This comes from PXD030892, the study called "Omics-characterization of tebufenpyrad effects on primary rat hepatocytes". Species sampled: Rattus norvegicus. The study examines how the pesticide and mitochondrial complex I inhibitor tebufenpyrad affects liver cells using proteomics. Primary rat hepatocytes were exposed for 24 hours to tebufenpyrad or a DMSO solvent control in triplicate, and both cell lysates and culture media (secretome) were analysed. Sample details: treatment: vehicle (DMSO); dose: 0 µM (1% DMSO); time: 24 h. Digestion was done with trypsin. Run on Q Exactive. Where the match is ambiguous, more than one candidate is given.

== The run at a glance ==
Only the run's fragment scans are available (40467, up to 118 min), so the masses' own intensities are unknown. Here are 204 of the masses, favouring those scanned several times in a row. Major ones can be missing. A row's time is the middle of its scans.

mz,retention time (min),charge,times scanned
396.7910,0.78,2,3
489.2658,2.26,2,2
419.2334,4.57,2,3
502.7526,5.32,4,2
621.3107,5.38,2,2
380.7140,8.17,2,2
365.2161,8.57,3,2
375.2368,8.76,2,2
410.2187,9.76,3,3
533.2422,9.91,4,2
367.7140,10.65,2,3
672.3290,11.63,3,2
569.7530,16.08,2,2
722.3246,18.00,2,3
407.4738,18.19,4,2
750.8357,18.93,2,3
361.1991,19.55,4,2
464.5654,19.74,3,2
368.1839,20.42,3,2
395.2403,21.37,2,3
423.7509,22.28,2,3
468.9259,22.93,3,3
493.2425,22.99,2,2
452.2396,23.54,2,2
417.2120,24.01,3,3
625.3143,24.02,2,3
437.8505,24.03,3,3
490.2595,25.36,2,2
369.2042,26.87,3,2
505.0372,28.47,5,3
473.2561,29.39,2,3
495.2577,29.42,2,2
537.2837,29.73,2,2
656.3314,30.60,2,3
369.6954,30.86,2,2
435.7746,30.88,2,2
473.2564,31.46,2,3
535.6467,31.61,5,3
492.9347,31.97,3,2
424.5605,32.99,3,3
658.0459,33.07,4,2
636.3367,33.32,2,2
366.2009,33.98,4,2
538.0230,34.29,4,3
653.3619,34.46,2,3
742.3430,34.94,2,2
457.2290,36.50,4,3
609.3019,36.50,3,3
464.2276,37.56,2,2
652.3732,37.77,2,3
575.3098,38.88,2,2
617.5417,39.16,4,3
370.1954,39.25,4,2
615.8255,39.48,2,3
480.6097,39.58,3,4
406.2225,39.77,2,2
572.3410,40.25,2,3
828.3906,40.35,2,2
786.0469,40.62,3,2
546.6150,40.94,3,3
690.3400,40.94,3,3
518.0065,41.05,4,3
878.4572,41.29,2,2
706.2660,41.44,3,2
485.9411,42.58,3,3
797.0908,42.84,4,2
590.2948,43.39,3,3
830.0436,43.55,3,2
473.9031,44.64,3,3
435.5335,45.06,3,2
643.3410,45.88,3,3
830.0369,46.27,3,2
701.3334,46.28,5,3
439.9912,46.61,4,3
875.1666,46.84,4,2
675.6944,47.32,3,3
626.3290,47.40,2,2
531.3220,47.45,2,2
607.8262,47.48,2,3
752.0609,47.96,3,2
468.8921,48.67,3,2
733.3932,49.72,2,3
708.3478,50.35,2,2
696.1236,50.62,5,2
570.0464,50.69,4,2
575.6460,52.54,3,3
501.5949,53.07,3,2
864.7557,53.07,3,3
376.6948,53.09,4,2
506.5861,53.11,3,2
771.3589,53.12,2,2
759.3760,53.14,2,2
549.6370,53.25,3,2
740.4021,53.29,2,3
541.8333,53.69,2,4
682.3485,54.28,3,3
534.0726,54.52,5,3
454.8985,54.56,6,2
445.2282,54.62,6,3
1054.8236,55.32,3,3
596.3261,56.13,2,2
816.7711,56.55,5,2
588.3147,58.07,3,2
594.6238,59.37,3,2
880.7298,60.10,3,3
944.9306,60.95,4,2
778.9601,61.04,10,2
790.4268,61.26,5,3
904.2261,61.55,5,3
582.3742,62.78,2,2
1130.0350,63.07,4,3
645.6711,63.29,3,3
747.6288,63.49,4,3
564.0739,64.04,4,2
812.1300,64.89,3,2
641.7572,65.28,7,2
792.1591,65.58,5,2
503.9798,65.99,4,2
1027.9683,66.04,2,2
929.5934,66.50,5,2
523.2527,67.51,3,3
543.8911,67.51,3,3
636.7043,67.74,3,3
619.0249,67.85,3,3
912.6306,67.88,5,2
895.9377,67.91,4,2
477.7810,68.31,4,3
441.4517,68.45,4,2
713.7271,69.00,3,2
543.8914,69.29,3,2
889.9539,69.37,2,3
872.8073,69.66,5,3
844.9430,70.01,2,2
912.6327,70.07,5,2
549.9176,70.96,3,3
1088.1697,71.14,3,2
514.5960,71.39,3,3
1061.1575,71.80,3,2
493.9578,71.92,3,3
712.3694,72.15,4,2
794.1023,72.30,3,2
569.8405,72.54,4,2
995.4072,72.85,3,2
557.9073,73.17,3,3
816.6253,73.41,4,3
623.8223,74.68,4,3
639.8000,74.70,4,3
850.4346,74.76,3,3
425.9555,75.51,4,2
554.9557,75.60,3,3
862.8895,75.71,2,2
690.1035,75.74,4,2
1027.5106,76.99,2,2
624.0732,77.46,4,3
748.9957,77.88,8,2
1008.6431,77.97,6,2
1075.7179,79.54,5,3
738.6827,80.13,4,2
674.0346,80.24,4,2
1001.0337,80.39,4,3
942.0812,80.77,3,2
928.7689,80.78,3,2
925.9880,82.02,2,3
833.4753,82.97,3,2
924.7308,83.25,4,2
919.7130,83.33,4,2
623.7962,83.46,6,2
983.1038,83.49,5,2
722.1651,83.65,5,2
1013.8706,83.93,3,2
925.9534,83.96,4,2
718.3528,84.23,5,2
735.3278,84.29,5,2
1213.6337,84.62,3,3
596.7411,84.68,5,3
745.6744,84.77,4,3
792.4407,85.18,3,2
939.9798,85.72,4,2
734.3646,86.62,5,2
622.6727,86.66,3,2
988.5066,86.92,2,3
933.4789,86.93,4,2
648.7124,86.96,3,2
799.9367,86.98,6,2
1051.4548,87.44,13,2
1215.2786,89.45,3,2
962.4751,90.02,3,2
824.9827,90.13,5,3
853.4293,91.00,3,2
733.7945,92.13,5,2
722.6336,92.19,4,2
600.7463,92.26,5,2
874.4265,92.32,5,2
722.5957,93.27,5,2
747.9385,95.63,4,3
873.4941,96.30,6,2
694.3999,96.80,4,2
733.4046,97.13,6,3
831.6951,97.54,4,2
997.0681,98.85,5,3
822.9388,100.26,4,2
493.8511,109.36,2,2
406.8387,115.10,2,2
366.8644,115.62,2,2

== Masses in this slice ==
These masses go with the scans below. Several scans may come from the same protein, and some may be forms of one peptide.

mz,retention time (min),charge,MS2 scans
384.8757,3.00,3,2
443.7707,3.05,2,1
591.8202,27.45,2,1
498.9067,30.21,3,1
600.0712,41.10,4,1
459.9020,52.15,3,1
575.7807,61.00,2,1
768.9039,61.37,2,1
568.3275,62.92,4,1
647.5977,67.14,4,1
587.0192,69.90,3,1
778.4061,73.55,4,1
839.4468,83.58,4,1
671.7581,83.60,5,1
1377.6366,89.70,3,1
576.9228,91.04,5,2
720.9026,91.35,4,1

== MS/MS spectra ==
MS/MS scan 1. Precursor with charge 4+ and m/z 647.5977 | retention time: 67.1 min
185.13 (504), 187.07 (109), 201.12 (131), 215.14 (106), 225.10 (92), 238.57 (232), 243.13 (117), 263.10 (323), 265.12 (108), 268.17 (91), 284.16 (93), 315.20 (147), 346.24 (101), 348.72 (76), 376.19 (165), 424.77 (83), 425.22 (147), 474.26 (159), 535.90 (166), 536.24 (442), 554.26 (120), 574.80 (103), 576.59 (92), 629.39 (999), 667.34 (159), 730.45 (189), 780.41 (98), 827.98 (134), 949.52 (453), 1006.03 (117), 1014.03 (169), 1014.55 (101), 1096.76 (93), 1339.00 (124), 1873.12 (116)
Peak annotations:
b2: 185.13
EG internal: 187.07
IS internal: 201.12
IT internal: 215.14
SH internal: 225.10
LE internal: 243.13
FD internal: 263.10
PSV internal: 284.16
y6(2+): 315.20
y3: 346.24
IFD internal: 376.19
y6: 629.39
y7: 730.45
y15(2+): 827.98
y17(2+): 949.52
y18(2+): 1014.03
Best match: AIFDLEGWQISHAFQITPSVAKK at M+1 (90%)
From: Alpha-tocopherol transfer protein (Ttpa, P41034)

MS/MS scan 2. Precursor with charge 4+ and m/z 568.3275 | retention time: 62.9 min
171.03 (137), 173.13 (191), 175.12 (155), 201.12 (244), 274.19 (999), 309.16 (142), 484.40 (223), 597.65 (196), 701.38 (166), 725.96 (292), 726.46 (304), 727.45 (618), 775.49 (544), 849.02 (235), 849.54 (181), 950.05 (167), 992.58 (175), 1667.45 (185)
Peak annotations:
a2: 173.13
y1: 175.12
b2: 201.12
y2: 274.19
y12(2+): 725.96
y12(2+)+i: 726.46
y6: 727.45
y13(2+): 775.49
y14(2+): 849.02
Best match: LSSGNDFVLLRLEVPLKDVR (90%)
From: Complement C4 (C4, P08649)

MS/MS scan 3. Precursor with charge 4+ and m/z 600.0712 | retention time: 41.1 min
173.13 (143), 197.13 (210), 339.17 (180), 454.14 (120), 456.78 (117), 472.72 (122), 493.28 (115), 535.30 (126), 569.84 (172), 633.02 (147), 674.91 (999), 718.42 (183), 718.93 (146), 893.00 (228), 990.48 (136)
Peak annotations:
b3-17: 339.17
b8-18(2+): 472.72
y10(2+): 569.84
y12(2+): 674.91
y13(2+): 718.42
y16(2+): 893.00
Best match: QLNEQPDHSPLVQPGLAELRR (60%)
From: Alpha-tocopherol transfer protein (Ttpa, P41034), if the peptide is right

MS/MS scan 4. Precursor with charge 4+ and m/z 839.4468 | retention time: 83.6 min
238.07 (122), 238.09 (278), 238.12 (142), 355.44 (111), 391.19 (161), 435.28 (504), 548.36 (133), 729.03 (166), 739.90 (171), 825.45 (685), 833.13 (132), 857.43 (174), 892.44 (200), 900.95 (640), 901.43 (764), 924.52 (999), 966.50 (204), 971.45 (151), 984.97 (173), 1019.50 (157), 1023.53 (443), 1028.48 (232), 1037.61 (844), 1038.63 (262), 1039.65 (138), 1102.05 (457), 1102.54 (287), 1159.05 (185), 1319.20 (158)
Peak annotations:
y3: 435.28
y4: 548.36
y6: 825.45
b15(2+): 857.43
b16-17(2+): 892.44
b16(2+): 900.95
y7: 924.52
b18(2+): 984.97
b19-18(2+): 1019.50
b19(2+): 1028.48
y8: 1037.61
b20(2+): 1102.05
Best match: DKTQGKIEHVFSDLDSPASFILVNYIFLR at M+2 (90%)
From: Corticosteroid-binding globulin (Serpina6, P31211)

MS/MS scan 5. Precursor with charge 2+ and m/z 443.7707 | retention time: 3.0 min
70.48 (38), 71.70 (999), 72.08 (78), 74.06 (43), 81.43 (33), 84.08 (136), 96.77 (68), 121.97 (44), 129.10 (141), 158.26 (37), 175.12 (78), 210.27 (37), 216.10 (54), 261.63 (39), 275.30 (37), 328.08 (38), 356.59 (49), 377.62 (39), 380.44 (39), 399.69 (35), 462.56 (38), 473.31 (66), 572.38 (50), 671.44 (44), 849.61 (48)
Peak annotations:
immonium V: 72.08
immonium K-17: 84.08
y1-18: 129.10
b2: 216.10
y4: 473.31
y5: 572.38
y6: 671.44
Best match: NTVVPTKK (75%)
From: Endoplasmic reticulum chaperone BiP (Hspa5, P06761), if the peptide is right

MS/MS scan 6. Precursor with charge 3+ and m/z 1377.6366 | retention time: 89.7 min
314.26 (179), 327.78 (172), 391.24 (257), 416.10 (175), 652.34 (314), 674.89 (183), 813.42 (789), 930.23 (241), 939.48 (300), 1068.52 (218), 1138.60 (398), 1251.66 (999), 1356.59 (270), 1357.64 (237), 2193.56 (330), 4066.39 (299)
Peak annotations:
y3: 391.24
y5: 652.34
b7: 813.42
y7: 939.48
y8: 1068.52
b10: 1138.60
b11: 1251.66
y10: 1356.59
Best match: SSLLQHFPDILPLEYGGN(deam)ESSMEDIC(cam)QEWTNFIMK at M+1 (35%) or SSLLQHFPDILPLEYGGNESSMEDIC(cam)QEWTNFIMK at M+2 (20%)
Deamidation and a 13C precursor both add about 1 Da.
From: Alpha-tocopherol transfer protein (Ttpa, P41034), if the peptide is right

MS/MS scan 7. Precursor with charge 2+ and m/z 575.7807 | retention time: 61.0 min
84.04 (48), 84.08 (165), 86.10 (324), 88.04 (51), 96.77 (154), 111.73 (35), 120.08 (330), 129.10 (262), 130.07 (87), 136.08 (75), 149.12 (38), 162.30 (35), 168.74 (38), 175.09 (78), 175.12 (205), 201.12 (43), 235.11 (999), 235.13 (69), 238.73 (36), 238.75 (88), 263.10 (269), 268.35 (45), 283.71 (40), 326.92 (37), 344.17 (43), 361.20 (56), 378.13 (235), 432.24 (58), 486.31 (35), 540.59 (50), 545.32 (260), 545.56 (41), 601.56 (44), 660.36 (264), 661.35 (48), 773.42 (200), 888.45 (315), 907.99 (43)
Peak annotations:
immonium L/I: 86.10
a1: 88.04
immonium F: 120.08
y1: 175.12
a2: 235.11
b2: 263.10
y2-17: 344.17
y2: 361.20
b3: 378.13
y3: 432.24
y4: 545.32
y6: 773.42
y7: 888.45
Best match: DFDLDLAWR (99%)
From: Alpha-tocopherol transfer protein (Ttpa, P41034)

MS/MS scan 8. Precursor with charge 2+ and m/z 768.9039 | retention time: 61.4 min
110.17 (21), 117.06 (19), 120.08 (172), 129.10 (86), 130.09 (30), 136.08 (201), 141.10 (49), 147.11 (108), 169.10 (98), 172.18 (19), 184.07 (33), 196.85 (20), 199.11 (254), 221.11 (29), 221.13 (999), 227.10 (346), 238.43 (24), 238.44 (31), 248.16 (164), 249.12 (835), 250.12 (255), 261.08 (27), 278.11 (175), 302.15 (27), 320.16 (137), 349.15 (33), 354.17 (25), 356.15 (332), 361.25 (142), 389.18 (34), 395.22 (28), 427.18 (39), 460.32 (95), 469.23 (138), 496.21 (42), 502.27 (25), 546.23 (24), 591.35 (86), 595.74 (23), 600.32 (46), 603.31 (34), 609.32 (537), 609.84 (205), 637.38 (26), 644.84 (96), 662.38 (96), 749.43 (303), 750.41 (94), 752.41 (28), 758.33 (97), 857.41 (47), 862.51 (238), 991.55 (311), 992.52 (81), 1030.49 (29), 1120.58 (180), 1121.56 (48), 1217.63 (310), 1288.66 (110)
Peak annotations:
immonium F: 120.08
y1-18: 129.10
y1-17: 130.09
AP-28 internal: 141.10
y1: 147.11
AP internal: 169.10
PE-28 internal: 199.11
a2: 221.13
PE internal: 227.10
y2: 248.16
b2: 249.12
b3-18: 302.15
b3: 320.16
PEE internal: 356.15
y3: 361.25
SAMV internal: 389.18
APEE internal: 427.18
y4: 460.32
PEEI internal: 469.23
y5: 591.35
y11-18(2+): 600.32
y11(2+): 609.32
y12(2+): 644.84
y6: 662.38
y7: 749.43
b8-18: 857.41
y8: 862.51
y9: 991.55
y10: 1120.58
y11: 1217.63
y12: 1288.66
Best match: TFAPEEISAMVLTK (99%)
From: Endoplasmic reticulum chaperone BiP (Hspa5, P06761)

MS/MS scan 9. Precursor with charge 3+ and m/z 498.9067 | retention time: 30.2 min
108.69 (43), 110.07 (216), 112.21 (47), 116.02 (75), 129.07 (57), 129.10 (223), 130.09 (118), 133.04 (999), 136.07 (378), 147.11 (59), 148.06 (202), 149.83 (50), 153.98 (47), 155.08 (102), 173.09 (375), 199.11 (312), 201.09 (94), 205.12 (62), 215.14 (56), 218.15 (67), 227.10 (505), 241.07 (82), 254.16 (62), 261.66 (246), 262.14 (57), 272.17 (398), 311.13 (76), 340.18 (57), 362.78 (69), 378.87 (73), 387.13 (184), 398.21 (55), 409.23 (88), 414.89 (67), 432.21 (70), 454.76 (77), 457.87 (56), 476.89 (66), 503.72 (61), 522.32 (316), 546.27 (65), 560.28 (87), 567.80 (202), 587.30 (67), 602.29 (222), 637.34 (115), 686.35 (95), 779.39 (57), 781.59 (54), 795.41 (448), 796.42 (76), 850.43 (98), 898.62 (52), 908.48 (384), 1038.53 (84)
Peak annotations:
immonium H: 110.07
immonium C(cam): 133.04
a2: 173.09
b2: 201.09
y3(2+): 205.12
y2-18: 254.16
y4(2+): 261.66
y2: 272.17
PEL internal: 340.18
y10(3+): 378.87
EC(cam)P internal: 387.13
y7(2+): 398.21
y3: 409.23
y11(3+): 432.21
y8(2+): 454.76
y4: 522.32
y10(2+): 567.80
y5: 637.34
y7: 795.41
y8: 908.48
Best match: AEC(cam)PELSADLHPR (99%)
From: Alpha-tocopherol transfer protein (Ttpa, P41034)

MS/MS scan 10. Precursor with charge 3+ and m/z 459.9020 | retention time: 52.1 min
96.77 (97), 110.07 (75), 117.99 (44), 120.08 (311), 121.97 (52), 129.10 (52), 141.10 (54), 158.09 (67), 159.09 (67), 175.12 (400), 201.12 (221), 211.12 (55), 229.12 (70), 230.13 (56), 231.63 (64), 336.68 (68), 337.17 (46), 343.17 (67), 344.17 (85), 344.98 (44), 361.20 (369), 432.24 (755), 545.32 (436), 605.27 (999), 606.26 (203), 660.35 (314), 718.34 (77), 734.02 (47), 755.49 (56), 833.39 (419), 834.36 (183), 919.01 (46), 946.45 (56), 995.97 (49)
Against scan 7, the neutral mass is about 227.14 Da heavier. The peaks in common include that scan's y1, y2, y3 and y4. Moved by the same mass: that scan's b3 to 605.27 (b5 here).
Peak annotations:
immonium F: 120.08
y1-17: 158.09
immonium W: 159.09
y1: 175.12
DL-28 internal: 201.12
b2-17: 211.12
DL internal: 229.12
b3: 343.17
y2-17: 344.17
y2: 361.20
y3: 432.24
y4: 545.32
b5: 605.27
y5: 660.35
b6: 718.34
b7: 833.39
b8: 946.45
Best match: ARDFDLDLAWR (99%)
From: Alpha-tocopherol transfer protein (Ttpa, P41034)

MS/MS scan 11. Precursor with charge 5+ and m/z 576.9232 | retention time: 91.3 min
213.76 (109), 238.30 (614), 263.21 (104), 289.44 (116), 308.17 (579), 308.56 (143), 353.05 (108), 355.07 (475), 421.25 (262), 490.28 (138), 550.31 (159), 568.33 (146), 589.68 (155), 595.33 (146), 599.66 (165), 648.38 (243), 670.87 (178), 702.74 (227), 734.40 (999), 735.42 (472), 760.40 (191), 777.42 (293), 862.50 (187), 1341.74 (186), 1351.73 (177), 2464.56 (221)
Peak annotations:
b3: 308.17
b4: 421.25
y4: 490.28
b6: 648.38
y11(2+): 670.87
y6: 734.40
b7-17: 760.40
b7: 777.42
y7: 862.50
Best match: GIHLINEPVIFHAVFSMIKPFLTEK (90%)
From: Alpha-tocopherol transfer protein (Ttpa, P41034)

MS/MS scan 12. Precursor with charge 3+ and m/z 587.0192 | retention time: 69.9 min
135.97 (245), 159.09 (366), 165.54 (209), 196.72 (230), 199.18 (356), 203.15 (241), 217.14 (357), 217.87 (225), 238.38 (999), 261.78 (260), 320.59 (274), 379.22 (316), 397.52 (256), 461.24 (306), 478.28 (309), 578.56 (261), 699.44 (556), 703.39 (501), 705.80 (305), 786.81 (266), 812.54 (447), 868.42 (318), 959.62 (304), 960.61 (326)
Peak annotations:
b3: 379.22
b4-17: 461.24
b4: 478.28
y6: 699.44
b7: 703.39
y7: 812.54
y8: 959.62
Best match: QHLVPGAPFLLQALVR (90%)
From: Complement C4 (C4, P08649)

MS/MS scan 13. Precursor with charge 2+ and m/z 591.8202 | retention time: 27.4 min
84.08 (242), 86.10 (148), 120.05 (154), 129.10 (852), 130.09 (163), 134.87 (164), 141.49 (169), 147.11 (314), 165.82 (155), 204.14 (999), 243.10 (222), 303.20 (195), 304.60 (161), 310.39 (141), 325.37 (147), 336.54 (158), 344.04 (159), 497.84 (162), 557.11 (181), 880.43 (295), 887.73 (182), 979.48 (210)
Peak annotations:
immonium K-17: 84.08
y1-18: 129.10
y1-17: 130.09
y1: 147.11
y2: 204.14
b2: 243.10
y3: 303.20
b8: 880.43
b9: 979.48
Best match: (ac)-AEMRPGPVVGK (90%)
From: Alpha-tocopherol transfer protein (Ttpa, P41034)

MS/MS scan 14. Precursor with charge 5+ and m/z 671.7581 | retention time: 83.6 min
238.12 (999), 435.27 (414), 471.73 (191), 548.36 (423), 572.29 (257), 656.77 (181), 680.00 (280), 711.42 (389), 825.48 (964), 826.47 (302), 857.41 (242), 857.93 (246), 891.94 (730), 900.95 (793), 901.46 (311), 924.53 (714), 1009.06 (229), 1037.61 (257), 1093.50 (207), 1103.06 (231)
Peak annotations:
y3: 435.27
y4: 548.36
y5: 711.42
y6: 825.48
b16-18(2+): 891.94
b16(2+): 900.95
y7: 924.53
y8: 1037.61
Best match: DKTQGKIEHVFSDLDSPASFILVNYIFLR at M+2 (85%)
From: Corticosteroid-binding globulin (Serpina6, P31211)

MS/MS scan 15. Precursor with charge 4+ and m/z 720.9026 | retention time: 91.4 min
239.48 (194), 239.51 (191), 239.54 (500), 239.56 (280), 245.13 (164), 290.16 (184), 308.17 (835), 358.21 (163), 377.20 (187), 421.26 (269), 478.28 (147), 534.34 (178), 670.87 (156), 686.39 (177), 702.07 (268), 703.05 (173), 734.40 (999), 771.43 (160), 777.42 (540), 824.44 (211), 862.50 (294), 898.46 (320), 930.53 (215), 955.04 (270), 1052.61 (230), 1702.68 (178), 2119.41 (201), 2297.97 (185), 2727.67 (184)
The same neutral mass as scan 11, at another charge and at about the same time. The peaks in common include that scan's b3, b4, b7, y6, y7 and y11(2+).
Peak annotations:
MI internal: 245.13
b3-18: 290.16
b3: 308.17
y3: 377.20
b4: 421.26
b5: 534.34
y11(2+): 670.87
y18(3+): 702.07
y6: 734.40
b7: 777.42
y14(2+): 824.44
y7: 862.50
Best match: GIHLINEPVIFHAVFSMIKPFLTEK (90%)
From: Alpha-tocopherol transfer protein (Ttpa, P41034)

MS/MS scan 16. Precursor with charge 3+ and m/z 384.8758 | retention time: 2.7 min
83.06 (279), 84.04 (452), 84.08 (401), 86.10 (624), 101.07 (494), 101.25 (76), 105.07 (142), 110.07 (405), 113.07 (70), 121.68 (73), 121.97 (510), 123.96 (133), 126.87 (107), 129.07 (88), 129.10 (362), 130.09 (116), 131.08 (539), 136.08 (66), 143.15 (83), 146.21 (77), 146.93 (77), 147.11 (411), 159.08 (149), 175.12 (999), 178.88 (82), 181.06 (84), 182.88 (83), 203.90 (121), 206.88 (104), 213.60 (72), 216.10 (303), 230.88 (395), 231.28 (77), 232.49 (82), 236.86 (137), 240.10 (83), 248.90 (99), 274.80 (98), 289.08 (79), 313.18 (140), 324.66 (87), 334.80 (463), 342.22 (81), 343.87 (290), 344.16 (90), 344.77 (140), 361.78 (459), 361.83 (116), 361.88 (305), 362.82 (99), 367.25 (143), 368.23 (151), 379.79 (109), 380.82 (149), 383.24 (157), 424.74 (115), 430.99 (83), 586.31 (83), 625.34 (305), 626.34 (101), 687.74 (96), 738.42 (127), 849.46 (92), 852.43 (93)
Peak annotations:
immonium Q-17: 84.04
immonium K-17: 84.08
immonium L/I: 86.10
immonium Q: 101.07
immonium H: 110.07
y1-18: 129.10
y1-17: 130.09
a2: 131.08
y1: 147.11
b2: 159.08
y5(2+): 313.18
SQQ internal: 344.16
y3: 383.24
y5: 625.34
y6: 738.42
y7-17: 849.46
Best match: ASQQINQHVK (98%)
From: Corticosteroid-binding globulin (Serpina6, P31211)

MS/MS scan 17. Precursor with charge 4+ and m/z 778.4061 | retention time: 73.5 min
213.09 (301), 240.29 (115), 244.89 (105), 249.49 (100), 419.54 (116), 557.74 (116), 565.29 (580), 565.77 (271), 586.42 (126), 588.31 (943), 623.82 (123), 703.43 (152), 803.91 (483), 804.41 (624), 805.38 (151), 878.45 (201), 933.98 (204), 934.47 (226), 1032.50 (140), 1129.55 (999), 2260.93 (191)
Peak annotations:
PD internal: 213.09
y10(2+): 565.29
y5: 588.31
b6: 703.43
b14(2+): 803.91
b14(2+)+i: 804.41
b16(2+): 933.98
y9: 1032.50
y10: 1129.55
Best match: KKEVFAPTSIFQDDFIIPDISEPGTWK at M+2 (60%)
From: Complement C4 (C4, P08649), if the peptide is right

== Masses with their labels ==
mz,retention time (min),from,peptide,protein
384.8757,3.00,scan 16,ASQQINQHVK,Serpina6
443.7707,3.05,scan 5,NTVVPTKK (uncertain),"Hspa5, if the peptide is right"
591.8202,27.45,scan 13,(ac)-AEMRPGPVVGK,Ttpa
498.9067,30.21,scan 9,AEC(cam)PELSADLHPR,Ttpa
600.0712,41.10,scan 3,QLNEQPDHSPLVQPGLAELRR (uncertain),"Ttpa, if the peptide is right"
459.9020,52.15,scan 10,ARDFDLDLAWR,Ttpa
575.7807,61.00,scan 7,DFDLDLAWR,Ttpa
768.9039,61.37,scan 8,TFAPEEISAMVLTK,Hspa5
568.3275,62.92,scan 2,LSSGNDFVLLRLEVPLKDVR,C4
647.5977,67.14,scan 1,AIFDLEGWQISHAFQITPSVAKK at M+1,Ttpa
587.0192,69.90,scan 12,QHLVPGAPFLLQALVR,C4
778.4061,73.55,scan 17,KKEVFAPTSIFQDDFIIPDISEPGTWK at M+2 (uncertain),"C4, if the peptide is right"
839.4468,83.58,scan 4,DKTQGKIEHVFSDLDSPASFILVNYIFLR at M+2,Serpina6
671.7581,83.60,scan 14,DKTQGKIEHVFSDLDSPASFILVNYIFLR at M+2,Serpina6
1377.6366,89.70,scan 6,SSLLQHFPDILPLEYGGN(deam)ESSMEDIC(cam)QEWTNFIMK at M+1 (only a guess),"Ttpa, if the peptide is right"
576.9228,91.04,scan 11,GIHLINEPVIFHAVFSMIKPFLTEK,Ttpa
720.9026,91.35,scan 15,GIHLINEPVIFHAVFSMIKPFLTEK,Ttpa

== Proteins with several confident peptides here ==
- Scans 1, 7, 9, 10, 11, 13 and 15: 6 peptides of Alpha-tocopherol transfer protein (Ttpa, P41034). These scans cover residues 2-12, 58-68, 78-90, 156-178 and 193-217 of its 278 residues. Scans 3 and 6 may belong here too.
- Scans 2 and 12: 2 peptides of Complement C4 (C4, P08649). These scans cover residues 74-93 and 374-389 of its 1737 residues. Scan 17 may belong here too.
- Scans 4, 14 and 16: 2 peptides of Corticosteroid-binding globulin (Serpina6, P31211). These scans cover residues 158-196 of its 396 residues.